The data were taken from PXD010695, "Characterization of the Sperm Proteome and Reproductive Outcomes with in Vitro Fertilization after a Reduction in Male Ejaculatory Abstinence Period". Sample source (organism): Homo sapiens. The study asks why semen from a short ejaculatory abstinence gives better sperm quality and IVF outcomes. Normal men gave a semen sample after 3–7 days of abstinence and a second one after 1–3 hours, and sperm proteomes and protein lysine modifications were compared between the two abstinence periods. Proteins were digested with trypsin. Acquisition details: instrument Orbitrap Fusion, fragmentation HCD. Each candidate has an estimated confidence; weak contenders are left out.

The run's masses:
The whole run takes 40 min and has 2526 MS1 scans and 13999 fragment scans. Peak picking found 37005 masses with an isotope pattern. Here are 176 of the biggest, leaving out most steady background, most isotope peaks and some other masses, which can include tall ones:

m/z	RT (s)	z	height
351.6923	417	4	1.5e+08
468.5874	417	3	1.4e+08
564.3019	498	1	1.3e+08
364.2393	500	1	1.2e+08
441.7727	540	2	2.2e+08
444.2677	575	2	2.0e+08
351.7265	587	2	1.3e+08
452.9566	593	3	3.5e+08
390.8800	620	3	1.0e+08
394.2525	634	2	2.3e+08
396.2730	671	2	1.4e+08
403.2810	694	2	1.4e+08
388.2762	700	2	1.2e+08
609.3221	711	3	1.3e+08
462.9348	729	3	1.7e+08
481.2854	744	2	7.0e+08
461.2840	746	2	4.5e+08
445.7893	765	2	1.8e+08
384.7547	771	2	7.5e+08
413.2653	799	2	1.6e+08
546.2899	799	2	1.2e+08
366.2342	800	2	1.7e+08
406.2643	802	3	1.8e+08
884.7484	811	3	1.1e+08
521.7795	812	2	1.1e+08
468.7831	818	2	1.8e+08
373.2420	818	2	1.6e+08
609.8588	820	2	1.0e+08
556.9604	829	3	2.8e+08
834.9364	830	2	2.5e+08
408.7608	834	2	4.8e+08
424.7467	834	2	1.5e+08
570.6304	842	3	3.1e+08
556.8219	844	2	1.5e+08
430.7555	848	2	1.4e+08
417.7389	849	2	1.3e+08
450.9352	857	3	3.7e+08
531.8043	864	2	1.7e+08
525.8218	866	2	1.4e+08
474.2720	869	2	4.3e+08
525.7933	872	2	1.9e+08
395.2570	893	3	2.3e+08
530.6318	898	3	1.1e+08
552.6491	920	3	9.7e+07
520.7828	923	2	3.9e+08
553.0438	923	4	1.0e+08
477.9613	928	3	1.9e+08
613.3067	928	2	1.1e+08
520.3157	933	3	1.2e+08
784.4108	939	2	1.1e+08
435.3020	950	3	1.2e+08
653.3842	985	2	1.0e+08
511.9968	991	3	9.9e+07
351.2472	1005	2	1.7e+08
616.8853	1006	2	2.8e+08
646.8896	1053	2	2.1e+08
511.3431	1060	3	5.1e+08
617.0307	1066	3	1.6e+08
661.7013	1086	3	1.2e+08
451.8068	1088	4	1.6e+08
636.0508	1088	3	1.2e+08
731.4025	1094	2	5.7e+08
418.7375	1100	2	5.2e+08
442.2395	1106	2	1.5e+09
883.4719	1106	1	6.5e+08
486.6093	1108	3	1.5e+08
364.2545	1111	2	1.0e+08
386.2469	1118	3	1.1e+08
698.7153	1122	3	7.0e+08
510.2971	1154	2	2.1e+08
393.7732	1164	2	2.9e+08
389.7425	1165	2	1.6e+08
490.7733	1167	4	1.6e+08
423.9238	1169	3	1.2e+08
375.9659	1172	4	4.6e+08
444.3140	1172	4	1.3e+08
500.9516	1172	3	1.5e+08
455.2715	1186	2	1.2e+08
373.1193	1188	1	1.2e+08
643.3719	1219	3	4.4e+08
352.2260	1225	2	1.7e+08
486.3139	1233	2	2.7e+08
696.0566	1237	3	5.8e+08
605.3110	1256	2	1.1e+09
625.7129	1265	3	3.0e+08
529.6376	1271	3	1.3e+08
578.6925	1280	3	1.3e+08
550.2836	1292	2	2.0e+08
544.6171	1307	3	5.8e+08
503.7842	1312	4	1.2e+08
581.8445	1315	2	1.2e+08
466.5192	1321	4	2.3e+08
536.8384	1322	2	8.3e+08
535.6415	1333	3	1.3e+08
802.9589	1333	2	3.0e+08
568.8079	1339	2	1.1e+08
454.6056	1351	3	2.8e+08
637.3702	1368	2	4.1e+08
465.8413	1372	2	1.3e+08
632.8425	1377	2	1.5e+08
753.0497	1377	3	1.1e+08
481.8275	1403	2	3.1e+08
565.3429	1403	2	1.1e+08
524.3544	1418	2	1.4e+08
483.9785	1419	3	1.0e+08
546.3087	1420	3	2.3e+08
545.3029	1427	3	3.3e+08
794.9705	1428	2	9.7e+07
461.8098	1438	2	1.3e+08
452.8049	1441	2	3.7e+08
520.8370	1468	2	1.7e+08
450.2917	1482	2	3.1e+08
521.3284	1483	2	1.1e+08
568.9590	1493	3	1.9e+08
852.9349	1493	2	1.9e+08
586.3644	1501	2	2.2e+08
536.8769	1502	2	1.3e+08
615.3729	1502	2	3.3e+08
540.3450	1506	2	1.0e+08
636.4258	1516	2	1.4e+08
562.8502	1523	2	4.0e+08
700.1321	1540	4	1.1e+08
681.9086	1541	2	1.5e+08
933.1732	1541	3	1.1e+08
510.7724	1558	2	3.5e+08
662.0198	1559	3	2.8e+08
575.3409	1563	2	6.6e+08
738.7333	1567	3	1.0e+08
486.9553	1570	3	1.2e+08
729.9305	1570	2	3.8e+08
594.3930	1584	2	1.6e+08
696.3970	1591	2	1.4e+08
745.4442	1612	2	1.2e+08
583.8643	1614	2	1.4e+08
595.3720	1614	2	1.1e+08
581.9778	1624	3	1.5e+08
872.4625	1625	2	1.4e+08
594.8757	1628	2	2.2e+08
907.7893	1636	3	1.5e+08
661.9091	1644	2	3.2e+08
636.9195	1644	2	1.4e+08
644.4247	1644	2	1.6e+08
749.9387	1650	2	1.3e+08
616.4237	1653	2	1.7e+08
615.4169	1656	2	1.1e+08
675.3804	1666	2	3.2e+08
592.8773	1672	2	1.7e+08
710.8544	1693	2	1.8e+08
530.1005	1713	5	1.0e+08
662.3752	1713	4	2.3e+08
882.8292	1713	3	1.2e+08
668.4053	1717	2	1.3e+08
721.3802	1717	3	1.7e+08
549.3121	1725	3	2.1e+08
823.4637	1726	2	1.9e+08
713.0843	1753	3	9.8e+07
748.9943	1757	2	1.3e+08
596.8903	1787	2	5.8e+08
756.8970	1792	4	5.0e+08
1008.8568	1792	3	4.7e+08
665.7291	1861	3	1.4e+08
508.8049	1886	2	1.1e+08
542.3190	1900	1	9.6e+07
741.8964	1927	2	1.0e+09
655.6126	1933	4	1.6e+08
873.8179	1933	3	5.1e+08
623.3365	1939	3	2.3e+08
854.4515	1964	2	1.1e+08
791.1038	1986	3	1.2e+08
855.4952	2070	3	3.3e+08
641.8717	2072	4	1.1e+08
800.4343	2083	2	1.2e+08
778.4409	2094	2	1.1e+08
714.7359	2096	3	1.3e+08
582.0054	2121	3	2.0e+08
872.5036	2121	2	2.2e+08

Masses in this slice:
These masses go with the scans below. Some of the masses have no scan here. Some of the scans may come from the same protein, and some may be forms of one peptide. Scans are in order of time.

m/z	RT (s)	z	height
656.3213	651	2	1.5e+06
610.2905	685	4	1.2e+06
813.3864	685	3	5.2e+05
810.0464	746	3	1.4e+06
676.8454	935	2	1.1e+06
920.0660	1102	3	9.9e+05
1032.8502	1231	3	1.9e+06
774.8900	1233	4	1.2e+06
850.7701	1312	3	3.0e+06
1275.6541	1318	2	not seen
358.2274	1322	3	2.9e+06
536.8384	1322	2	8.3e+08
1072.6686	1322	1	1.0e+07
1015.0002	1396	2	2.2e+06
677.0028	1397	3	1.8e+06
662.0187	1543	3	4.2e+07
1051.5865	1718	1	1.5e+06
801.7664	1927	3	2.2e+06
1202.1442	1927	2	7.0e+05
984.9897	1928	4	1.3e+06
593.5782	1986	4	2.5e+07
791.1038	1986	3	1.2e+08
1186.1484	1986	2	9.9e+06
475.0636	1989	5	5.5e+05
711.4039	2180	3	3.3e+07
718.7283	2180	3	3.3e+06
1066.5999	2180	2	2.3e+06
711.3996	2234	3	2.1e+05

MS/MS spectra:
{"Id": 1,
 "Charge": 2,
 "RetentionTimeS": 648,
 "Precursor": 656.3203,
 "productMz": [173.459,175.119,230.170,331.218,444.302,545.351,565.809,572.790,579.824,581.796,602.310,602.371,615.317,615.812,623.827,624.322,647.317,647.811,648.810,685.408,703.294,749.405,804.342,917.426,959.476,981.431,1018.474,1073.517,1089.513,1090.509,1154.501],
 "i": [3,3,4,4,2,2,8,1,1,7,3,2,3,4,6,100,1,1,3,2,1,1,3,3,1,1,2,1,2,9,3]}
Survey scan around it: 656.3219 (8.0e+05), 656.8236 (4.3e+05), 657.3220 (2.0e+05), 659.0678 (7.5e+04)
Annotated peaks: {"p-CH4SO++": 624.322, "cleaved tag": 230.170, "b1": 331.218, "y8-CH4SO": 917.426, "y1": 175.119, "y7-CH4SO": 804.342, "b2": 444.302, "b5-CH4SO": 685.408, "b3": 545.351, "b4": 602.371, "p-NH3++": 647.811, "p-H2O++": 647.317, "y6-CH4SO": 703.294, "b5": 749.405, "b7-CH4SO": 959.476, "y8": 981.431}
Call: [TMT6plex]-TITGM[Oxidation]C[Carbamidomethyl]NNR, 0.90
Source protein: Myeloperoxidase (MPO, P05164)

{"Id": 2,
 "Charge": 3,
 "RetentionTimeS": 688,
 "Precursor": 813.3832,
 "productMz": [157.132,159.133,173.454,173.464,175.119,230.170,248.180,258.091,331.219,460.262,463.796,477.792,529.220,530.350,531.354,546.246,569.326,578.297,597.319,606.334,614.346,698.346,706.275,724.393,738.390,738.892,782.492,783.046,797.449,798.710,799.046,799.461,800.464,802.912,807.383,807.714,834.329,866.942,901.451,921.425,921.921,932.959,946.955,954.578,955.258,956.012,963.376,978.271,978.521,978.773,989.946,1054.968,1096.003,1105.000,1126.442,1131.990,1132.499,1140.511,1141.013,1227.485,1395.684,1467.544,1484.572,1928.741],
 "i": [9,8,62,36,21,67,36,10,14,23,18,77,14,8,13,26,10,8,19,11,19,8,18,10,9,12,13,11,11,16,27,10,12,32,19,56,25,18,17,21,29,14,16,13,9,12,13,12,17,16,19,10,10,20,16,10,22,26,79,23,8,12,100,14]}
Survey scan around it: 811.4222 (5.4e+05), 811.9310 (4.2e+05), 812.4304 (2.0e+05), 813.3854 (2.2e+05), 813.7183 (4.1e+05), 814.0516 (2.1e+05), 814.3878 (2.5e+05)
Annotated peaks: {"y11": 1484.572, "b4++": 477.792, "cleaved tag": 230.170, "p-NH3+++": 807.714, "b9++": 802.912, "y12++ isotope": 921.921, "y4": 546.246, "y6": 834.329, "y9": 1227.485, "b2": 460.262, "y1": 175.119, "y12++": 921.425, "y13++": 989.946, "b3": 597.319, "p-H2O+++": 807.383, "b10++": 866.942, "y5": 706.275, "y8": 1126.442, "b11++": 946.955, "b1": 331.219, "y4-NH3": 529.220, "y7": 963.376, "b4": 954.578, "y11-NH3": 1467.544, "b8++ isotope": 738.892, "b6++": 606.334, "a3": 569.326, "internal-PC[Carbamidomethyl]": 258.091, "b8++": 738.390}
Call: [TMT6plex]-TEHK[TMT6plex]PC[Carbamidomethyl]TYQ[Deamidated]QC[Carbamidomethyl]PC[Carbamidomethyl]NR, 0.98
Source protein: Protein MENT (MENT, Q9BUN1)

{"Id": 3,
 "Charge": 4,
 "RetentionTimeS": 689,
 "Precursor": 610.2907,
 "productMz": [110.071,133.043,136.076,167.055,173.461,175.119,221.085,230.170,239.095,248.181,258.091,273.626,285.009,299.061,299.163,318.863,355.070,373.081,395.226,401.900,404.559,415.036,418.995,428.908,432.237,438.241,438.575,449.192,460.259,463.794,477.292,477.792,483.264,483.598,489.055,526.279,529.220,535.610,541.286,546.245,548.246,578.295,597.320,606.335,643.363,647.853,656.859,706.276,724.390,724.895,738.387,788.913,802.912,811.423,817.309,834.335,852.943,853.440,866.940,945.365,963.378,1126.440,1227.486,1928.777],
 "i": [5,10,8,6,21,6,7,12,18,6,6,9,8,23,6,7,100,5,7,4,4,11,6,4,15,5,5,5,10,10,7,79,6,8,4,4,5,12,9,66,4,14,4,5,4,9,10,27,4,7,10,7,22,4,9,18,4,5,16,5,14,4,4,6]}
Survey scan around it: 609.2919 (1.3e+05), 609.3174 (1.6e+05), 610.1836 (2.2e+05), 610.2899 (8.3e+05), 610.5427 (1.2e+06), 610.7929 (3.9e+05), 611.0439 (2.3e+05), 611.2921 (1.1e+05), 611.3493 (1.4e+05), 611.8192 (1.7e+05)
The same neutral mass as scan 2, at another charge and at about the same time. Recurring here: that scan's b10++, y1, y4, y5, y6, y7, y8 and y9.
Annotated peaks: {"b4++": 477.792, "y4": 546.245, "y5": 706.276, "b9++": 802.912, "y6": 834.335, "b10++": 866.940, "y7": 963.378, "b10+++": 578.295, "cleaved tag": 230.170, "b9+++": 535.610, "b2": 460.259, "b8++": 738.387, "b7++": 656.859, "imm C(cam)": 133.043, "b7-H2O++": 647.853, "y6-NH3": 817.309, "y4++": 273.626, "imm Y": 136.076, "b4+++": 318.863, "b3++": 299.163, "internal-PC[Carbamidomethyl]": 258.091, "y1": 175.119, "y3": 449.192, "b7+++ isotope": 438.575, "b6++": 606.335, "y4-NH3": 529.220, "b7+++": 438.241, "imm H": 110.071, "y8": 1126.440, "b6+++": 404.559, "y9": 1227.486, "b3": 597.320}
Call: [TMT6plex]-TEHK[TMT6plex]PC[Carbamidomethyl]TYQ[Deamidated]QC[Carbamidomethyl]PC[Carbamidomethyl]NR, 0.99
Source protein: Protein MENT (MENT, Q9BUN1)

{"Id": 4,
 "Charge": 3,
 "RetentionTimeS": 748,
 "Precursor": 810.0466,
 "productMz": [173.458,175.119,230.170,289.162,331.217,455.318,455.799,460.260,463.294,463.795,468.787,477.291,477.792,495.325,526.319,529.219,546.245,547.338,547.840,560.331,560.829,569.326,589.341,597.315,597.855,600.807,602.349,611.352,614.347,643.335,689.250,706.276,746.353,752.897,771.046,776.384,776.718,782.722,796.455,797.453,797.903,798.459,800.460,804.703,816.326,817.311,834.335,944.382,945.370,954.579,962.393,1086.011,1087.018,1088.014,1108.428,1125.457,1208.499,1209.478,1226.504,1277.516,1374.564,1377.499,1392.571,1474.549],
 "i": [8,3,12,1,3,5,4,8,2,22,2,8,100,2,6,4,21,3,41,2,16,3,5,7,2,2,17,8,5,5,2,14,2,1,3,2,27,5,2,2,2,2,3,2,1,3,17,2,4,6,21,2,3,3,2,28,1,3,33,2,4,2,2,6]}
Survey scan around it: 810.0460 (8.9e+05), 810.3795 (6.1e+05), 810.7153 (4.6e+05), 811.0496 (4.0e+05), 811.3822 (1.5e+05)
Against scan 2, the neutral mass is about 10.01 Da lighter. Shared peaks include that scan's b2, b3, b4, b4++, y1, y4, y5 and y6. Shifted by that mass, divided by the ion's charge: that scan's b9++ to 797.903, y11 to 1474.549.
Annotated peaks: {"b4++": 477.792, "y9": 1226.504, "y8": 1125.457, "y7": 962.393, "y4": 546.245, "y6": 834.335, "y5": 706.276, "cleaved tag": 230.170, "b2": 460.260, "b3": 597.315, "b5++": 526.319, "y11": 1474.549, "b4": 954.579, "b7-H2O++": 643.335, "internal-K[TMT6plex]P": 455.318, "y7-NH3": 945.370, "y4-NH3": 529.219, "y6-NH3": 817.311, "y9-NH3": 1209.478, "b1": 331.217, "a3": 569.326, "y1": 175.119, "b4-H2O++": 468.787, "y10++": 689.250, "y10": 1377.499, "y8-NH3": 1108.428, "internal-HK[TMT6plex]": 495.325, "b9++": 797.903, "y9-H2O": 1208.499, "y2": 289.162}
Call: [TMT6plex]-TEHK[TMT6plex]PC[Trioxidation]TYQQC[Carbamidomethyl]PC[Carbamidomethyl]NR, 0.90
Source protein: Protein MENT (MENT, Q9BUN1)

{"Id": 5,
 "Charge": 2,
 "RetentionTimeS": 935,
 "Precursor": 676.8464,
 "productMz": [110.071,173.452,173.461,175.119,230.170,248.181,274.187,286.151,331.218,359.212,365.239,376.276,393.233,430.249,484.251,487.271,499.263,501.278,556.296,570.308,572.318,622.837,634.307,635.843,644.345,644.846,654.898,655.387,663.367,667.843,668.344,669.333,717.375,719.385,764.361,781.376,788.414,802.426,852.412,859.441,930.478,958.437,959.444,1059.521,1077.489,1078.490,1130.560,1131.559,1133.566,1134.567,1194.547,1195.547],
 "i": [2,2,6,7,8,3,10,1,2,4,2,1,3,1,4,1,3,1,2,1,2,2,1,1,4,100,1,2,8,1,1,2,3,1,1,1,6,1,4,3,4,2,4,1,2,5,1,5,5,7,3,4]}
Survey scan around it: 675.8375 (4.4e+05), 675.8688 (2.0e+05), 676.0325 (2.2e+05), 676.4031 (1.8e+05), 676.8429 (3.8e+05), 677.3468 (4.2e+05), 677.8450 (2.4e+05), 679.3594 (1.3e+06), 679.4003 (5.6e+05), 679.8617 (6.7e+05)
Annotated peaks: {"p-CH4SO++": 644.846, "cleaved tag": 230.170, "y1": 175.119, "b6-CH4SO": 788.414, "y9-CH4SO": 930.478, "b6": 852.412, "y4-NH3": 484.251, "b1": 359.212, "b5-CH4SO": 717.375, "y8-CH4SO": 859.441, "a1": 331.218, "y5": 572.318, "b3": 487.271, "y6": 719.385, "p-H2O++ isotope": 668.344, "p-H2O++": 667.843, "b5": 781.376, "y4": 501.278, "b4-CH4SO": 570.308, "b2": 430.249, "y2-NH3": 286.151, "y7-CH4SO": 802.426, "b4": 634.307}
Call: [TMT6plex]-EAGM[Oxidation]FAPTQR, 0.90
Source protein: Choline-phosphate cytidylyltransferase A (PCYT1A, P49585)

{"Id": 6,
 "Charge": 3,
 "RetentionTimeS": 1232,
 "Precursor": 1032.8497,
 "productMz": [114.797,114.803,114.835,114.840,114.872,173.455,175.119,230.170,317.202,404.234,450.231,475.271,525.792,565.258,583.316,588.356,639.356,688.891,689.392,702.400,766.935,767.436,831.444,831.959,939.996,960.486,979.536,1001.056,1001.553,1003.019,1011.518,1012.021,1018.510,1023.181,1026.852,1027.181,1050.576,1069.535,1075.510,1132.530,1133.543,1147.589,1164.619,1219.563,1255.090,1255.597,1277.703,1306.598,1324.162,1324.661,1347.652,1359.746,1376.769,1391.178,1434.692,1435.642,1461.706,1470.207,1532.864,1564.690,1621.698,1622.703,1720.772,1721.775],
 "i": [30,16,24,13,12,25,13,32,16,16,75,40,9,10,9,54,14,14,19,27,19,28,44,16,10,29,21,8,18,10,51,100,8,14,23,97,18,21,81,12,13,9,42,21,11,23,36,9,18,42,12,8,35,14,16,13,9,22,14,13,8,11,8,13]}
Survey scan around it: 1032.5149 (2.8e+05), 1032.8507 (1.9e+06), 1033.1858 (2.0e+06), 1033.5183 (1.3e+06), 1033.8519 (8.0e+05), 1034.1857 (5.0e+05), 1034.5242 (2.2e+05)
Annotated peaks: {"y18++ isotope": 1012.021, "p-NH3+++": 1027.181, "b8": 1075.510, "y4": 450.231, "b4": 588.356, "y18++": 1011.518, "b6": 831.444, "b22++ isotope": 1324.661, "y9": 1164.619, "b3": 475.271, "y10": 1277.703, "y11": 1376.769, "cleaved tag": 230.170, "b7": 960.486, "y13++ isotope": 767.436, "b5": 702.400, "y22++ isotope": 1255.597, "p-H2O+++": 1026.852, "y7": 979.536, "b10": 1219.563, "y13++": 766.935, "y11++ isotope": 689.392, "b22++": 1324.162, "y8": 1050.576, "b2": 404.234, "b1": 317.202, "y13": 1532.864, "y10++": 639.356, "y11++": 688.891, "b13": 1564.690, "b9 isotope": 1133.543, "y1": 175.119, "b15 isotope": 1721.775, "b12": 1435.642, "b9": 1132.530, "b14 isotope": 1622.703, "y22++": 1255.090, "y5": 565.258, "b25++": 1461.706, "b11": 1306.598, "y9-NH3": 1147.589, "y8++": 525.792, "y11-NH3": 1359.746, "b14": 1621.698, "b15": 1720.772}
Call: [TMT6plex]-SSAINEEDGSSEEGVVINAGK[TMT6plex]DSTSR, 0.99
Source protein: Protein MENT (MENT, Q9BUN1)

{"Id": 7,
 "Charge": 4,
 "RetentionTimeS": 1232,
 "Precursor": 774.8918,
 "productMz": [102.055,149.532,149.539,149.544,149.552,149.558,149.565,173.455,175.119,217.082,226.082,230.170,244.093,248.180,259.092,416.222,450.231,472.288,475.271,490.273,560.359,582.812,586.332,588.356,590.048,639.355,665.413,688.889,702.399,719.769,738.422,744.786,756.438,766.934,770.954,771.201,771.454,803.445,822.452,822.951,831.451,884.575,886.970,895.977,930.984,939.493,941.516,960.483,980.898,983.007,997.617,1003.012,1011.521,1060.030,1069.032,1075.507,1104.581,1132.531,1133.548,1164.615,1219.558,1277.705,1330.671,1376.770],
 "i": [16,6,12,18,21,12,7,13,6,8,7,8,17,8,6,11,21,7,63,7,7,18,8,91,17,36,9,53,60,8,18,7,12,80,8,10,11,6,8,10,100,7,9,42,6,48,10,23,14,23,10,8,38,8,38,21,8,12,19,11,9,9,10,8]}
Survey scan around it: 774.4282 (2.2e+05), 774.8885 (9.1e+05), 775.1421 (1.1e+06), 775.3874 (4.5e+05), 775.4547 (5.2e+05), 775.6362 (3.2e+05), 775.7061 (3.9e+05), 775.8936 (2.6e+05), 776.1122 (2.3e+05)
The same neutral mass as scan 6, at another charge and at about the same time. The peaks in common include that scan's y4, y9, y10, y10++, y11, y11++, y13++ and y18++.
Annotated peaks: {"b4": 588.356, "y13++": 766.934, "b3": 475.271, "b5": 702.399, "y11++": 688.889, "y16++": 939.493, "y15++": 895.977, "y18++": 1011.521, "y19++": 1069.032, "y10++": 639.355, "y17++": 983.007, "b7": 960.483, "b8": 1075.507, "y4": 450.231, "y20++": 1133.548, "y9++": 582.812, "y12++": 738.422, "internal-NE": 244.093, "imm E": 102.055, "b9": 1132.531, "y9": 1164.615, "y14-H2O++ isotope": 822.951, "y10": 1277.705, "b10": 1219.558, "y15-H2O++": 886.970, "y18-NH3++": 1003.012, "cleaved tag": 230.170, "y14-H2O++": 822.452, "y11": 1376.770, "internal-SE": 217.082, "y19-H2O++": 1060.030, "internal-NE-H2O": 226.082, "y7++": 490.273, "a4": 560.359, "y16-NH3++": 930.984, "y1": 175.119, "internal-EE": 259.092}
Call: [TMT6plex]-SSAINEEDGSSEEGVVINAGK[TMT6plex]DSTSR, 0.99
Source protein: Protein MENT (MENT, Q9BUN1)

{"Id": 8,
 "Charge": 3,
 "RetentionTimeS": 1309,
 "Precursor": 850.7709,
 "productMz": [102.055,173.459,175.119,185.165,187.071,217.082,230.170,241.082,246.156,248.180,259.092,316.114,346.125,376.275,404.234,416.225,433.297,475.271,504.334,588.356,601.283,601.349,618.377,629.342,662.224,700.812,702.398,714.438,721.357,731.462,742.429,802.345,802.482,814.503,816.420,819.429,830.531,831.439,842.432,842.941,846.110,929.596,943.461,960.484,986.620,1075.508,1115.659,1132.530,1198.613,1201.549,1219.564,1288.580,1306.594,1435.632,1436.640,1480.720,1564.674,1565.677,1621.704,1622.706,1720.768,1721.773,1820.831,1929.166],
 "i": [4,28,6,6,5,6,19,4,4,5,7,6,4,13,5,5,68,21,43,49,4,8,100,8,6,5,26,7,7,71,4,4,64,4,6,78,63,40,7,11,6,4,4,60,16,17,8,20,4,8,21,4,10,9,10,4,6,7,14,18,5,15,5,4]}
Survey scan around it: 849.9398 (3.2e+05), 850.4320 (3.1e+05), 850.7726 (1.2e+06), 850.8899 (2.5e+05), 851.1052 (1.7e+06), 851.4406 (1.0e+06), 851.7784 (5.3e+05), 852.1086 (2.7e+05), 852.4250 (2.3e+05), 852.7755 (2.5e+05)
Relative to scan 6, this peptide measures about 546.24 Da lighter. Shared peaks include scan 6's b8, b9, b10, b11, b12, b13, b14 and b15. Shifted by that mass: scan 6's y7 to 433.297 (y2 here), y8 to 504.334 (y3 here), y9 to 618.377 (y4 here), y10 to 731.462 (y5 here), y11 to 830.531 (y6 here).
Annotated peaks: {"y4": 618.377, "y5": 731.462, "y2": 433.297, "y6": 830.531, "b7": 960.484, "b4": 588.356, "y3": 504.334, "b6": 831.439, "b5": 702.398, "b3": 475.271, "b10": 1219.564, "b9": 1132.530, "cleaved tag": 230.170, "b14 isotope": 1622.706, "b8": 1075.508, "y8": 986.620, "b14": 1621.704, "y1": 376.275, "b11": 1306.594, "b12 isotope": 1436.640, "b12": 1435.632, "b10-H2O": 1201.549, "y4-NH3": 601.349, "y9": 1115.659, "b13 isotope": 1565.677, "internal-EE": 259.092, "y5-NH3": 714.438, "internal-EEG": 316.114, "b13": 1564.674, "internal-SE": 217.082, "b2": 404.234, "b15": 1720.768, "internal-EG": 187.071, "internal-SEE": 346.125, "internal-EE-H2O": 241.082, "b11-H2O": 1288.580, "imm E": 102.055, "b7-NH3": 943.461, "y7": 929.596}
Call: [TMT6plex]-SSAINEEDGSSEEGVVINAGK[TMT6plex], 0.99
Source protein: Protein MENT (MENT, Q9BUN1)

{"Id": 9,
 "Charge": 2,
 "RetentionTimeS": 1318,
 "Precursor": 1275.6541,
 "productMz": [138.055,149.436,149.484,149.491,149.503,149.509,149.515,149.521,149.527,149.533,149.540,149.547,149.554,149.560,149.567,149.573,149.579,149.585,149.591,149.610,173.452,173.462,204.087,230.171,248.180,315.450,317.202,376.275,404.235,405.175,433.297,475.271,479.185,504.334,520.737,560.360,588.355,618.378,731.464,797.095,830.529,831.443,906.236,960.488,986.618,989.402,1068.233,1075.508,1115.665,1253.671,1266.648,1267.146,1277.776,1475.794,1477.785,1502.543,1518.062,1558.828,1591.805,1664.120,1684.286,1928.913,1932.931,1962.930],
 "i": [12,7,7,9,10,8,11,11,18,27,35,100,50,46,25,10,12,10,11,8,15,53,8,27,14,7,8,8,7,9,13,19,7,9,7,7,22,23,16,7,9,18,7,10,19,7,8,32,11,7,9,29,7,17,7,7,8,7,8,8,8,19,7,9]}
The same neutral mass as scan 8, in a different charge state and at about the same time. Shared peaks include that scan's y1, y2, y3, y4, y5, y6, y8 and y9.
Annotated peaks: {"b8": 1075.508, "p-NH3++": 1267.146, "cleaved tag": 230.171, "y4": 618.378, "b4": 588.355, "b3": 475.271, "y8": 986.618, "b6": 831.443, "y13": 1475.794, "y5": 731.464, "y2": 433.297, "y9": 1115.665, "b7": 960.488, "y3": 504.334, "p-H2O++": 1266.648, "y6": 830.529, "y17": 1962.930, "b1": 317.202, "y1": 376.275, "a4": 560.360, "b17": 1932.931, "b2": 404.235}
Call: [TMT6plex]-SSAINEEDGSSEEGVVINAGK[TMT6plex], 0.99
Source protein: Protein MENT (MENT, Q9BUN1)

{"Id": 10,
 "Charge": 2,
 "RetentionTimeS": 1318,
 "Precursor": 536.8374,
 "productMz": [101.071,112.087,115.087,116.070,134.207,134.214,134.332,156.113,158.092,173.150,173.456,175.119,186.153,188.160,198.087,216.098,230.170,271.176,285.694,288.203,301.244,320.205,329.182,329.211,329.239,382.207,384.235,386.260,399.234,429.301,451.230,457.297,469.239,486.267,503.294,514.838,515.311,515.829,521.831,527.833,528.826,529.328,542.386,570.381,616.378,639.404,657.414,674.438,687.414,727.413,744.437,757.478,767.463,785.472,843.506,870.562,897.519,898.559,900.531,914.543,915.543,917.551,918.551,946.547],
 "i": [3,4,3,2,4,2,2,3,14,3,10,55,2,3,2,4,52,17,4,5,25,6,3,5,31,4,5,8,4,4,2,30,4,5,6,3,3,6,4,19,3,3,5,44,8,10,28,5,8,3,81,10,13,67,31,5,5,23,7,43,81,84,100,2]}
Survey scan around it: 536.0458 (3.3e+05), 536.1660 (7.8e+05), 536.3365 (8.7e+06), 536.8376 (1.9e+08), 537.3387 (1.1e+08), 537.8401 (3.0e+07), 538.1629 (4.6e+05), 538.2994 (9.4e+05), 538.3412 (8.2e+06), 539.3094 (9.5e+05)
Annotated peaks: {"y7": 744.437, "b6": 785.472, "y1": 175.119, "cleaved tag": 230.170, "b4": 570.381, "b1": 329.239, "b3": 457.297, "b5": 657.414, "a1": 301.244, "b7": 898.559, "p-H2O++": 527.833, "y2-NH3": 271.176, "y1-NH3": 158.092, "b6-H2O": 767.463, "b5-H2O": 639.404, "a6": 757.478, "y6": 687.414, "y5": 616.378, "b2": 386.260, "y4": 503.294, "y2": 288.203, "a7": 870.562, "y4-NH3": 486.267, "a4": 542.386, "internal-SQ": 216.098, "a3": 429.301, "imm R-NH3": 112.087, "y3-NH3": 399.234, "y7-NH3": 727.413, "internal-LSQ": 329.182, "imm Q": 101.071, "internal-SQ-H2O": 198.087}
Call: [TMT6plex]-VGALSQLR, 0.99
Source protein: Protein MENT (MENT, Q9BUN1)

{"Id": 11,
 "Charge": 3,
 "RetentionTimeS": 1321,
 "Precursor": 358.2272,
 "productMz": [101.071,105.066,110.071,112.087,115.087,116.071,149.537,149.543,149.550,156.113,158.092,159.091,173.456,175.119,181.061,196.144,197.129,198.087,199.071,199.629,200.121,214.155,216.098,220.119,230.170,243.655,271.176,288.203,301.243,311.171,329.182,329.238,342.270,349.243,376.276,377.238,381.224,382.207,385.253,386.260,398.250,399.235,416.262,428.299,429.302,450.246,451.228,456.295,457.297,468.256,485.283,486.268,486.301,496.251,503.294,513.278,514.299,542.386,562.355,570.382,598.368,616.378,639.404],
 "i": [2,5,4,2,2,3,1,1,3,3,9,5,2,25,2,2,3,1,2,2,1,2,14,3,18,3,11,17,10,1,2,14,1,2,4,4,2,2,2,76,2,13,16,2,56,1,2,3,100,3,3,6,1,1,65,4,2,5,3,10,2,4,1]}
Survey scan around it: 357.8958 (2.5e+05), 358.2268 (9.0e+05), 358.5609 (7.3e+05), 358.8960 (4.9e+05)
The same neutral mass as scan 10, at another charge and at about the same time. Recurring here: scan 10's b1, b2, b3, b4, y1, y2, y4 and y5.
Annotated peaks: {"b3": 457.297, "b2": 386.260, "y4": 503.294, "a3": 429.302, "y1": 175.119, "cleaved tag": 230.170, "y2": 288.203, "y3": 416.262, "internal-SQ": 216.098, "b1": 329.238, "y3-NH3": 399.235, "y2-NH3": 271.176, "b4": 570.382, "a1": 301.243, "y1-NH3": 158.092, "y4-NH3": 486.268, "a4": 542.386, "y5": 616.378, "y4-H2O": 485.283, "internal-LSQ": 329.182, "y3-H2O": 398.250, "y5-H2O": 598.368, "imm R-NH3": 112.087, "imm Q": 101.071, "internal-SQ-H2O": 198.087, "b5-H2O": 639.404, "internal-LSQ-H2O": 311.171, "y3-NH3++": 200.121}
Call: [TMT6plex]-VGALSQLR, 0.99
Source protein: Protein MENT (MENT, Q9BUN1)

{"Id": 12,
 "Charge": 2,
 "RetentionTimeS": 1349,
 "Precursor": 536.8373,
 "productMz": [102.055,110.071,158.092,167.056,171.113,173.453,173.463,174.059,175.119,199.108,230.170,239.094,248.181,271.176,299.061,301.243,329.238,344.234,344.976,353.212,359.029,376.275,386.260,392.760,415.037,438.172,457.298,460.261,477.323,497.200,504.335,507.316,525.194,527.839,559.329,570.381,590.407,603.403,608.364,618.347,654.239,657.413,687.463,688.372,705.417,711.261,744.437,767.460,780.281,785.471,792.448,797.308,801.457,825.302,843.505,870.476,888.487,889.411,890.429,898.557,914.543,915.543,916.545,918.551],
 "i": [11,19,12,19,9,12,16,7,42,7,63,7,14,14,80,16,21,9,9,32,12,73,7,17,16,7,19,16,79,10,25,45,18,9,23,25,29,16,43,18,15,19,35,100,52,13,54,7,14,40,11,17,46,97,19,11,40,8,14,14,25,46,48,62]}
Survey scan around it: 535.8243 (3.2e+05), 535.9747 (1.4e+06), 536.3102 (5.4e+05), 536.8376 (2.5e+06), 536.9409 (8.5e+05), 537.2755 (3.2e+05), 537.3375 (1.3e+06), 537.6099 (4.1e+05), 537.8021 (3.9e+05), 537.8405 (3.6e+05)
Same precursor as scan 10. Shared peaks include that scan's b2, b3, b4, b5, b6, b7, y1 and y7.
Annotated peaks: {"cleaved tag": 230.170, "y7": 744.437, "y1": 175.119, "b6": 785.471, "b4": 570.381, "b1": 329.238, "b3": 457.298, "b5": 657.413, "a1": 301.243, "y2-NH3": 271.176, "b7": 898.557, "y1-NH3": 158.092, "b2": 386.260, "b6-H2O": 767.460}
Call: [TMT6plex]-VGALSQLR, 0.99
Source protein: Protein MENT (MENT, Q9BUN1)

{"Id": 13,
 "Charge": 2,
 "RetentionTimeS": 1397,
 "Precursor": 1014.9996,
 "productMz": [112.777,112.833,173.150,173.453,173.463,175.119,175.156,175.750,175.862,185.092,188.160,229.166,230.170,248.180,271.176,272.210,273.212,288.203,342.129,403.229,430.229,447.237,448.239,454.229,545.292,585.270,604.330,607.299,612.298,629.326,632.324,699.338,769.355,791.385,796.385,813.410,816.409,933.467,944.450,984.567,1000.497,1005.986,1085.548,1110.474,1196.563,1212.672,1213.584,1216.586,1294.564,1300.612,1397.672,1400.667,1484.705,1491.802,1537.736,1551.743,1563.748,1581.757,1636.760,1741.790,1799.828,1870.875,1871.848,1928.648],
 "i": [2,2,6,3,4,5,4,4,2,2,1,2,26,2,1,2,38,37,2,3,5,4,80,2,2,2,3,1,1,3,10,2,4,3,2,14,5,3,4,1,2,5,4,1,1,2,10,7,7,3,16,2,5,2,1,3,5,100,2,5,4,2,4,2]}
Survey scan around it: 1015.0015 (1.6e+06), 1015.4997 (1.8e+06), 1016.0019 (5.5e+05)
Annotated peaks: {"y15": 1581.757, "b1": 448.239, "y2": 288.203, "cleaved tag": 230.170, "y13": 1397.672, "y7": 813.410, "y11": 1213.584, "b3": 632.324, "b9": 1216.586, "y1": 175.119, "p-H2O++": 1005.986, "y15-H2O": 1563.748, "b14": 1741.790, "y14": 1484.705, "b5": 816.409, "y8": 944.450, "b8": 1085.548, "y5": 629.326, "y15++": 791.385, "a3": 604.330, "y12": 1300.612, "y3": 403.229, "y13++": 699.338, "internal-PED": 342.129, "internal-PSPTAM": 585.270, "y7-NH3": 796.385, "b2": 545.292, "b11": 1400.667, "internal-PS": 185.092, "internal-PSPTA": 454.229, "y2-NH3": 271.176, "y11++": 607.299, "y5-NH3": 612.298, "y11-NH3": 1196.563}
Call: [TMT6plex]-W[Dioxidation]PSPSPTAMPSPEDLR, 0.90
Source protein: Protein MENT (MENT, Q9BUN1)

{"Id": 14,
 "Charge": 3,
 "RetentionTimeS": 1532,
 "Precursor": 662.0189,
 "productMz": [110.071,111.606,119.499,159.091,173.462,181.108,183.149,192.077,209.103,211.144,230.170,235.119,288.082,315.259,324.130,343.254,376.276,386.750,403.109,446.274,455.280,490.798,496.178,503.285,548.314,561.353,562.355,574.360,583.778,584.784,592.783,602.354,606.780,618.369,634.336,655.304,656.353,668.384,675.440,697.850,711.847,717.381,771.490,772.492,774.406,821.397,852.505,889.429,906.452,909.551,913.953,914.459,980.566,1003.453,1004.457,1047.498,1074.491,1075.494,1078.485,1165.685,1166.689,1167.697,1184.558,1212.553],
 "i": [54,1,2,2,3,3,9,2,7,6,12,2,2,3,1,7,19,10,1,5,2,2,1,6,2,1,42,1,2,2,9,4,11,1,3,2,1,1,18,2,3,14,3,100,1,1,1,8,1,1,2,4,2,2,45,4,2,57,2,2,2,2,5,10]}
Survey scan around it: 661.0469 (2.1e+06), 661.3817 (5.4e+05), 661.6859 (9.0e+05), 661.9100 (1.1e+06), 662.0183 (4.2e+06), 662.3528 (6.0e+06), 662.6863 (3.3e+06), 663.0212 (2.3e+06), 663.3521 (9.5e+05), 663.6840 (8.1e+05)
Annotated peaks: nothing assigned
Call: no reliable match

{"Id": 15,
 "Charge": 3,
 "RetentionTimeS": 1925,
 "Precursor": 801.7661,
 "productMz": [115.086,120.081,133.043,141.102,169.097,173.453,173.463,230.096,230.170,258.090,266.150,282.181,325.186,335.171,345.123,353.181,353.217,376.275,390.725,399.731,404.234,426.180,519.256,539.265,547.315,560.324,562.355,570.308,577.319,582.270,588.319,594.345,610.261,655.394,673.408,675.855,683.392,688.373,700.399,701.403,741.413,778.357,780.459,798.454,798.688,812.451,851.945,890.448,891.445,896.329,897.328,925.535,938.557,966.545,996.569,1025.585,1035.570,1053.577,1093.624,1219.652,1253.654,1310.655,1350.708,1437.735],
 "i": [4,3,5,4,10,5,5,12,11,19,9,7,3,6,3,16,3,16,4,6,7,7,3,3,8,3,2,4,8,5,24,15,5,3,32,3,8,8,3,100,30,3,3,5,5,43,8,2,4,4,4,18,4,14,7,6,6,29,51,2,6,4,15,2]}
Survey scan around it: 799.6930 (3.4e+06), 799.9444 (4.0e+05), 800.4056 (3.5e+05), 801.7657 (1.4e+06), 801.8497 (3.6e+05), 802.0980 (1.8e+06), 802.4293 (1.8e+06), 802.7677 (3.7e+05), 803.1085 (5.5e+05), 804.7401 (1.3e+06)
Annotated peaks: {"b5": 701.403, "y7": 1093.624, "y4": 812.451, "a5": 673.408, "y3": 741.413, "b9": 1053.577, "b4": 588.319, "internal-PC[Carbamidomethyl]": 258.090, "y5": 925.535, "y1": 376.275, "internal-PPAS": 353.181, "y9": 1350.708, "y2": 594.345, "b8": 966.545, "internal-PC[Carbamidomethyl]-CO": 230.096, "cleaved tag": 230.170, "internal-PA": 169.097, "internal-PPA": 266.150, "b5-H2O": 683.392, "y2-NH3": 577.319, "y13++": 851.945, "y7++": 547.315, "b2": 404.234, "internal-PC[Carbamidomethyl]PA": 426.180, "y6": 996.569, "internal-PAL": 282.181, "b9-H2O": 1035.570, "a9": 1025.585, "y8": 1253.654, "b6": 798.454, "imm C(cam)": 133.043, "internal-PPASPC[Carbamidomethyl]": 610.261, "b11": 1310.655, "b4-H2O": 570.308, "internal-PA-CO": 141.102, "internal-PC[Carbamidomethyl]PAL": 539.265, "internal-PALA": 353.217, "a4": 560.324, "y9++": 675.855, "imm F": 120.081, "internal-SPC[Carbamidomethyl]": 345.123, "y10": 1437.735}
Call: [TMT6plex]-SSPSLPPASPC[Carbamidomethyl]PALAFW[Dioxidation]K[TMT6plex], 0.90
Source protein: Protein MENT (MENT, Q9BUN1)

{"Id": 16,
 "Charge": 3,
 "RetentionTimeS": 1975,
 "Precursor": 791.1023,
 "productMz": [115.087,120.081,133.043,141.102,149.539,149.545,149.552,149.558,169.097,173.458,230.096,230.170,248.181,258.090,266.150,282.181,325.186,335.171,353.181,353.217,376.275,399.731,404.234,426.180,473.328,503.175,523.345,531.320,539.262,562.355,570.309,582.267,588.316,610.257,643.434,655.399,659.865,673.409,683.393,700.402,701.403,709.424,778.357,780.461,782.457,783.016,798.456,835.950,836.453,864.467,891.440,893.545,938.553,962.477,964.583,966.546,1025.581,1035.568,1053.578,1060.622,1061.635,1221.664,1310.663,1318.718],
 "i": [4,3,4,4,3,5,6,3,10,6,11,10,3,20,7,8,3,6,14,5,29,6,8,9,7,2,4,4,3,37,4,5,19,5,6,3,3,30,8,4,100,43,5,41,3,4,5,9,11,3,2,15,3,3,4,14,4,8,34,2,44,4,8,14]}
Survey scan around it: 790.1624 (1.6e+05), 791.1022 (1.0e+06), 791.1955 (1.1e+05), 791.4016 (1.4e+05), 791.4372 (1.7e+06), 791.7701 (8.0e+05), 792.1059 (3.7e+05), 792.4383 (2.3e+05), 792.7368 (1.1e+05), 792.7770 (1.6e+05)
Relative to scan 15, the neutral mass is about 31.99 Da lighter. Recurring here: scan 15's b2, b4, b5, b6, b8, b9, b11 and y1. Shifted by that mass: that scan's y2 to 562.355, y3 to 709.424, y4 to 780.461, y5 to 893.545, y6 to 964.583.
Annotated peaks: {"b5": 701.403, "y7": 1061.635, "y3": 709.424, "y4": 780.461, "y2": 562.355, "b9": 1053.578, "a5": 673.409, "y1": 376.275, "internal-PC[Carbamidomethyl]": 258.090, "b4": 588.316, "y5": 893.545, "b8": 966.546, "internal-PPAS": 353.181, "y9": 1318.718, "y13++ isotope": 836.453, "internal-PC[Carbamidomethyl]-CO": 230.096, "cleaved tag": 230.170, "internal-PA": 169.097, "internal-PC[Carbamidomethyl]PA": 426.180, "y13++": 835.950, "b11": 1310.663, "b2": 404.234, "b9-H2O": 1035.568, "internal-PAL": 282.181, "b5-H2O": 683.393, "internal-PPA": 266.150, "internal-PALA": 353.217, "b6": 798.456, "a9": 1025.581, "y8": 1221.664, "y6": 964.583, "b4-H2O": 570.309, "y7++": 531.320, "internal-PA-CO": 141.102, "imm C(cam)": 133.043, "a8": 938.553, "imm F": 120.081, "y9++": 659.865, "internal-PC[Carbamidomethyl]PAL": 539.262}
Call: [TMT6plex]-SSPSLPPASPC[Carbamidomethyl]PALAFWK[TMT6plex], 0.99
Source protein: Protein MENT (MENT, Q9BUN1)

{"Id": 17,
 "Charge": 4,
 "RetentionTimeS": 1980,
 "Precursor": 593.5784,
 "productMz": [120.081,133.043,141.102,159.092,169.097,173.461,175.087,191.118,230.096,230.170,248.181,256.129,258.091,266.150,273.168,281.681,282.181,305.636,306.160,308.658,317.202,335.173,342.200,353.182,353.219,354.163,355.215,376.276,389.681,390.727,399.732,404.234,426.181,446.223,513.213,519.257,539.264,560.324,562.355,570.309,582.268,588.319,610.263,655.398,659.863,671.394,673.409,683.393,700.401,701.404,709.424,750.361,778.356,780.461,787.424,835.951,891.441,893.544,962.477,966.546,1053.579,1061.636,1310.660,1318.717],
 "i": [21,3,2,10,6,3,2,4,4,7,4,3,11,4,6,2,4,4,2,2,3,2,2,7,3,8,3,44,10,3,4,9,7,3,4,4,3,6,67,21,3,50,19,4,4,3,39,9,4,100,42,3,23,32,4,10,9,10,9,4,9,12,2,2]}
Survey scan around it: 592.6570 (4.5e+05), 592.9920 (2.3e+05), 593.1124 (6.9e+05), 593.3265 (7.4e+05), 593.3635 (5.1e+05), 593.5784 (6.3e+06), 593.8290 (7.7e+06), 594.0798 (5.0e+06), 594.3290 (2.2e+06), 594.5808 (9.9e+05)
The same neutral mass as scan 16, in a different charge state and at about the same time. Recurring here: scan 16's y2, y3, y4, y5, y7, y9, y9++ and y13++.
Annotated peaks: {"b5": 701.404, "y2": 562.355, "b4": 588.319, "y1": 376.276, "y3": 709.424, "a5": 673.409, "y4": 780.461, "b4-H2O": 570.309, "imm F": 120.081, "internal-PPASPC[Carbamidomethyl]": 610.263, "y7": 1061.636, "internal-PC[Carbamidomethyl]": 258.091, "imm W": 159.092, "y13++": 835.951, "y5": 893.544, "b2": 404.234, "b9": 1053.579, "b5-H2O": 683.393, "cleaved tag": 230.170, "internal-PPAS": 353.182, "internal-PC[Carbamidomethyl]PA": 426.181, "y2-NH3++": 273.168, "internal-PA": 169.097, "a4": 560.324, "internal-PC[Carbamidomethyl]-CO": 230.096, "internal-PAL": 282.181, "b8": 966.546, "internal-PASPC[Carbamidomethyl]": 513.213, "internal-PPA": 266.150, "y9++": 659.863, "y12++": 787.424, "y3++": 355.215, "internal-PC[Carbamidomethyl]PAL": 539.264, "imm C(cam)": 133.043, "internal-PAS": 256.129, "b1": 317.202, "internal-PALA": 353.219, "internal-PA-CO": 141.102, "y9": 1318.717, "y2++": 281.681, "b11": 1310.660}
Call: [TMT6plex]-SSPSLPPASPC[Carbamidomethyl]PALAFWK[TMT6plex], 0.99
Source protein: Protein MENT (MENT, Q9BUN1)

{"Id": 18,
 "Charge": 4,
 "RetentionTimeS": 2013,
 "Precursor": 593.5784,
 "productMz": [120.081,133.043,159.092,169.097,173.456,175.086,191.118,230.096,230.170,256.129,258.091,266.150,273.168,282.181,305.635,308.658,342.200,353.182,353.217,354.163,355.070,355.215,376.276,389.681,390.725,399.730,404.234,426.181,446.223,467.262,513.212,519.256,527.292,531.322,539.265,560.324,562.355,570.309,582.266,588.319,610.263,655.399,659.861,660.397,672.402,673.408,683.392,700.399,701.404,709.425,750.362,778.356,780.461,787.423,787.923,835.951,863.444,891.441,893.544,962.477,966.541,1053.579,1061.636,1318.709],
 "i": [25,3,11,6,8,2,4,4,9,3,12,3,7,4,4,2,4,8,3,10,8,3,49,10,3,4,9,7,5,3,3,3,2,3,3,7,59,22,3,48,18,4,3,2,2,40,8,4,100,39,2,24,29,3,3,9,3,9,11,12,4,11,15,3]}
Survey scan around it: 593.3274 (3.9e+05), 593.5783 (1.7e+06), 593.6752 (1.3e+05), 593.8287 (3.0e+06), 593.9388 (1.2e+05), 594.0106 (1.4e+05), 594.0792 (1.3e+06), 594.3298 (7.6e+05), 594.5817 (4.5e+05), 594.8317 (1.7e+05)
Same precursor as scan 17. The peaks in common include scan 17's y3++, y4, y5, y7, y9, y9++, y12++ and y13++.
Annotated peaks: {"b5": 701.404, "y2": 562.355, "y1": 376.276, "b4": 588.319, "a5": 673.408, "y3": 709.425, "y4": 780.461, "imm F": 120.081, "b4-H2O": 570.309, "internal-PPASPC[Carbamidomethyl]": 610.263, "y7": 1061.636, "internal-PC[Carbamidomethyl]": 258.091, "b9": 1053.579, "y5": 893.544, "imm W": 159.092, "y13++": 835.951, "b2": 404.234, "cleaved tag": 230.170, "b5-H2O": 683.392, "internal-PPAS": 353.182, "internal-PC[Carbamidomethyl]PA": 426.181, "a4": 560.324, "y2-NH3++": 273.168, "internal-PA": 169.097, "internal-PAL": 282.181, "b8": 966.541, "internal-PC[Carbamidomethyl]-CO": 230.096, "imm C(cam)": 133.043, "internal-PASPC[Carbamidomethyl]": 513.212, "internal-PPA": 266.150, "y3++": 355.215, "internal-PALA": 353.217, "y12++ isotope": 787.923, "y9": 1318.709, "internal-PAS": 256.129, "internal-PC[Carbamidomethyl]PAL": 539.265, "y12++": 787.423, "y9++": 659.861, "y7++": 531.322}
Call: [TMT6plex]-SSPSLPPASPC[Carbamidomethyl]PALAFWK[TMT6plex], 0.99
Source protein: Protein MENT (MENT, Q9BUN1)

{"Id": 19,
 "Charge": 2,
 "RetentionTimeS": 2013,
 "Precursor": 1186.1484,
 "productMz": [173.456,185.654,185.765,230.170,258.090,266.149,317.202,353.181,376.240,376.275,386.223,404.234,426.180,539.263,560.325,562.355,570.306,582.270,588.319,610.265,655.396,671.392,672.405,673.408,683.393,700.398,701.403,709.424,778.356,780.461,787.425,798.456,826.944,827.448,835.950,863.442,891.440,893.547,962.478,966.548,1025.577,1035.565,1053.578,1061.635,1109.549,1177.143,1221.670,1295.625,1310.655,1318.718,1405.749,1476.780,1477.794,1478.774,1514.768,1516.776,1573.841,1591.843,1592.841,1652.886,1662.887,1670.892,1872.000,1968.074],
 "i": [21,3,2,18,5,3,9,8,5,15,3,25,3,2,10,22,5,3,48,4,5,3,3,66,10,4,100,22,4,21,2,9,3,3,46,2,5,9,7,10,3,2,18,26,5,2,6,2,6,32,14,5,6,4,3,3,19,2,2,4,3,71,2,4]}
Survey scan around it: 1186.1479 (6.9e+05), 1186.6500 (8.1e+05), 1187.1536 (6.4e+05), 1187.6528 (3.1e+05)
The same neutral mass as scan 17, at another charge. Shared peaks include scan 17's y2, y3, y4, y5, y7, y9, y12++ and y13++.
Annotated peaks: {"b5": 701.403, "y13": 1670.892, "a5": 673.408, "b4": 588.319, "y13++": 835.950, "y9": 1318.718, "y7": 1061.635, "b2": 404.234, "y2": 562.355, "y3": 709.424, "y4": 780.461, "y12": 1573.841, "cleaved tag": 230.170, "b9": 1053.578, "y1": 376.275, "y10": 1405.749, "b5-H2O": 683.393, "a4": 560.325, "b8": 966.548, "b6": 798.456, "b1": 317.202, "y5": 893.547, "internal-PPAS": 353.181, "b11": 1310.655, "y11 isotope": 1477.794, "y8": 1221.670, "a2": 376.240, "y11": 1476.780, "internal-PC[Carbamidomethyl]": 258.090, "b4-H2O": 570.306, "y16": 1968.074, "internal-PPASPC[Carbamidomethyl]": 610.265, "y13-H2O": 1652.886, "y13-H2O++ isotope": 827.448, "b2-H2O": 386.223, "y13-H2O++": 826.944, "internal-PC[Carbamidomethyl]PA": 426.180, "a9": 1025.577, "internal-PPA": 266.149, "b15": 1662.887, "y12++": 787.425, "internal-PC[Carbamidomethyl]PAL": 539.263, "p-H2O++": 1177.143, "b14 isotope": 1592.841, "b9-H2O": 1035.565, "b14": 1591.843}
Call: [TMT6plex]-SSPSLPPASPC[Carbamidomethyl]PALAFWK[TMT6plex], 0.99
Source protein: Protein MENT (MENT, Q9BUN1)

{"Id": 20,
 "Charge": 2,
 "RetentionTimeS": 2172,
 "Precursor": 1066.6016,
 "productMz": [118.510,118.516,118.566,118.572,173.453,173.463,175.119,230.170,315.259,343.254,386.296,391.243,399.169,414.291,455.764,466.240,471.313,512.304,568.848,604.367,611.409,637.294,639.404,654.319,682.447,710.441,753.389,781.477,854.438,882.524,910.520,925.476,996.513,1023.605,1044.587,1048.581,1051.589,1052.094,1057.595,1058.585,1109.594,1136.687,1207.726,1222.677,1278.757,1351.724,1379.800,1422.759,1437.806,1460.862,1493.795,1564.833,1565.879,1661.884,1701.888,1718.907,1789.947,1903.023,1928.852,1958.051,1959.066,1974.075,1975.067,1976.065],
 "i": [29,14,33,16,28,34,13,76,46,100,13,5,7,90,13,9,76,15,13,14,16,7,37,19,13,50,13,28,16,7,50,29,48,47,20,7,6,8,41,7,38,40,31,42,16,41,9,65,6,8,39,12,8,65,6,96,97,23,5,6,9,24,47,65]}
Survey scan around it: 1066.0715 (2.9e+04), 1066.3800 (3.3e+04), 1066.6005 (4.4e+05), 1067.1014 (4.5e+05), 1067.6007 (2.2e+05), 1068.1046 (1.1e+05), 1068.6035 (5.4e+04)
Annotated peaks: {"b1": 343.254, "y19": 1789.947, "y18": 1718.907, "b2": 414.291, "b3": 471.313, "cleaved tag": 230.170, "y17": 1661.884, "y14": 1422.759, "b6": 710.441, "b8": 910.520, "y10": 996.513, "b9": 1023.605, "a1": 315.259, "y12": 1222.677, "y13": 1351.724, "p-H2O++": 1057.595, "b10": 1136.687, "y15": 1493.795, "y11": 1109.594, "b5": 639.404, "b11": 1207.726, "y9": 925.476, "b7": 781.477, "y6": 654.319, "b12": 1278.757, "a5": 611.409, "y8": 854.438, "a2": 386.296, "y1": 175.119, "y7": 753.389, "a6": 682.447, "y16": 1564.833, "b13": 1379.800, "y4": 466.240, "b14-H2O": 1460.862, "y6-NH3": 637.294, "a8": 882.524, "y18-NH3": 1701.888}
Call: [TMT6plex]-LAGPAAAELLAATVSTGFSR, 0.99
Source protein: Protein MENT (MENT, Q9BUN1)

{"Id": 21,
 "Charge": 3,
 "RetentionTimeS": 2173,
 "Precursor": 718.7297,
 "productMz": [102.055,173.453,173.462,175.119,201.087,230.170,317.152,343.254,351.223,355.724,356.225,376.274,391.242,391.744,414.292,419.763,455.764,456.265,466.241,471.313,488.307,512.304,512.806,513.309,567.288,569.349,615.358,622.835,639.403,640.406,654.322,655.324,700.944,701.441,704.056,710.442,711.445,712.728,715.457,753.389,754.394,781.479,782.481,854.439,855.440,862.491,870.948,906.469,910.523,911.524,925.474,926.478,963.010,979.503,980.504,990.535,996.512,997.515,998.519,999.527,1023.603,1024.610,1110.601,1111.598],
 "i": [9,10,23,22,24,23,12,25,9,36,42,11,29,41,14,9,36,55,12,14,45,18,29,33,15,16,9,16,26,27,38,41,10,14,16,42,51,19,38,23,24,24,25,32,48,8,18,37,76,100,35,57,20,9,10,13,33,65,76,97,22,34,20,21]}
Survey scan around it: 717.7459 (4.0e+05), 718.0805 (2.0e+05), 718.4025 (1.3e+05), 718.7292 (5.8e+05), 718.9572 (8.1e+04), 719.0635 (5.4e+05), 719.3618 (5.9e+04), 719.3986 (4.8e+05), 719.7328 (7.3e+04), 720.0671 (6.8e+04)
Annotated peaks: nothing assigned
Call: none found

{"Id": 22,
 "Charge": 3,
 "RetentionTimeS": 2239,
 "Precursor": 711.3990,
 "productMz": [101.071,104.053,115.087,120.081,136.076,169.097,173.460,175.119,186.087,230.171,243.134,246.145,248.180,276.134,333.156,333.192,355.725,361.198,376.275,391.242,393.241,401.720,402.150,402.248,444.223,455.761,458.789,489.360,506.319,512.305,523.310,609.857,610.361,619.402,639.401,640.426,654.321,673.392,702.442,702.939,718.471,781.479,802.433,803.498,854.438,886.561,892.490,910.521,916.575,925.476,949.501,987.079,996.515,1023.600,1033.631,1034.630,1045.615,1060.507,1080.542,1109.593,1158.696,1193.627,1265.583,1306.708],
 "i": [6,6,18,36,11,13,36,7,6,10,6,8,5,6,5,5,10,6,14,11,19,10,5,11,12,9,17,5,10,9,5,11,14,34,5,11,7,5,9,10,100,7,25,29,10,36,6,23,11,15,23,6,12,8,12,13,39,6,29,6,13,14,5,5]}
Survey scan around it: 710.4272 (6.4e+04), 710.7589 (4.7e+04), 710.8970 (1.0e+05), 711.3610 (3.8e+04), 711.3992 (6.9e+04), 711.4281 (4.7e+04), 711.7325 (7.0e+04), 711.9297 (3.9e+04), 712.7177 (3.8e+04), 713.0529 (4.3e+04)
Same neutral mass as scan 20, at another charge. The peaks in common include that scan's b8, b9, y1, y6, y8, y9, y10 and y11.
Annotated peaks: {"imm F": 120.081, "b8": 910.521, "y9": 925.476, "y10": 996.515, "y8": 854.438, "cleaved tag": 230.171, "b9": 1023.600, "b7": 781.479, "y6": 654.321, "y1": 175.119, "y11": 1109.593, "b5": 639.401}
Call: [TMT6plex]-LAGPAAAELLAATVSTGFSR, 0.90
Source protein: Protein MENT (MENT, Q9BUN1)

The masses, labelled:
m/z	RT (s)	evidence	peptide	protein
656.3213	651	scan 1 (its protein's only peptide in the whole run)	[TMT6plex]-TITGM[Oxidation]C[Carbamidomethyl]NNR	MPO (rests on one peptide)
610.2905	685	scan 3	[TMT6plex]-TEHK[TMT6plex]PC[Carbamidomethyl]TYQ[Deamidated]QC[Carbamidomethyl]PC[Carbamidomethyl]NR	MENT
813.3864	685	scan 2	[TMT6plex]-TEHK[TMT6plex]PC[Carbamidomethyl]TYQ[Deamidated]QC[Carbamidomethyl]PC[Carbamidomethyl]NR	MENT
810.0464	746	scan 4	[TMT6plex]-TEHK[TMT6plex]PC[Trioxidation]TYQQC[Carbamidomethyl]PC[Carbamidomethyl]NR	MENT
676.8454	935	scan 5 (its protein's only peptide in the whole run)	[TMT6plex]-EAGM[Oxidation]FAPTQR	PCYT1A (rests on one peptide)
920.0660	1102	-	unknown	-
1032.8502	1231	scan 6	[TMT6plex]-SSAINEEDGSSEEGVVINAGK[TMT6plex]DSTSR	MENT
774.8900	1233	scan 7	[TMT6plex]-SSAINEEDGSSEEGVVINAGK[TMT6plex]DSTSR	MENT
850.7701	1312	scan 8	[TMT6plex]-SSAINEEDGSSEEGVVINAGK[TMT6plex]	MENT
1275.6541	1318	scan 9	[TMT6plex]-SSAINEEDGSSEEGVVINAGK[TMT6plex]	MENT
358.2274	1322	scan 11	[TMT6plex]-VGALSQLR	MENT
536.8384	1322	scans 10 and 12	[TMT6plex]-VGALSQLR	MENT
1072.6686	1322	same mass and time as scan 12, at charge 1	[TMT6plex]-VGALSQLR	MENT
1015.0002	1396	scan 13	[TMT6plex]-W[Dioxidation]PSPSPTAMPSPEDLR	MENT
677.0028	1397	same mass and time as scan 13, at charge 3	[TMT6plex]-W[Dioxidation]PSPSPTAMPSPEDLR	MENT
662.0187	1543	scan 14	unknown	-
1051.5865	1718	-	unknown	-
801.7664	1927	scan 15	[TMT6plex]-SSPSLPPASPC[Carbamidomethyl]PALAFW[Dioxidation]K[TMT6plex]	MENT
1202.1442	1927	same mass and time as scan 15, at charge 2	[TMT6plex]-SSPSLPPASPC[Carbamidomethyl]PALAFW[Dioxidation]K[TMT6plex]	MENT
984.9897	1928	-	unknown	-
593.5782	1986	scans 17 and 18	[TMT6plex]-SSPSLPPASPC[Carbamidomethyl]PALAFWK[TMT6plex]	MENT
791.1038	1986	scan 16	[TMT6plex]-SSPSLPPASPC[Carbamidomethyl]PALAFWK[TMT6plex]	MENT
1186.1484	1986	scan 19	[TMT6plex]-SSPSLPPASPC[Carbamidomethyl]PALAFWK[TMT6plex]	MENT
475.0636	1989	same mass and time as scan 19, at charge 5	[TMT6plex]-SSPSLPPASPC[Carbamidomethyl]PALAFWK[TMT6plex]	MENT
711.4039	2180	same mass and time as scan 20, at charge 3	[TMT6plex]-LAGPAAAELLAATVSTGFSR	MENT
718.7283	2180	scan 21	unknown	-
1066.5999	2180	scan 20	[TMT6plex]-LAGPAAAELLAATVSTGFSR	MENT
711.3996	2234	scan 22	[TMT6plex]-LAGPAAAELLAATVSTGFSR	MENT

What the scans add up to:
- Scans 2, 3, 4, 6, 7, 8, 9, 10, 11, 12, 13, 15, 16, 17, 18, 19, 20 and 22: 7 peptides of Protein MENT (MENT, Q9BUN1). These scans cover residues 77-122, 185-200, 235-257 and 296-313 of its 341 residues.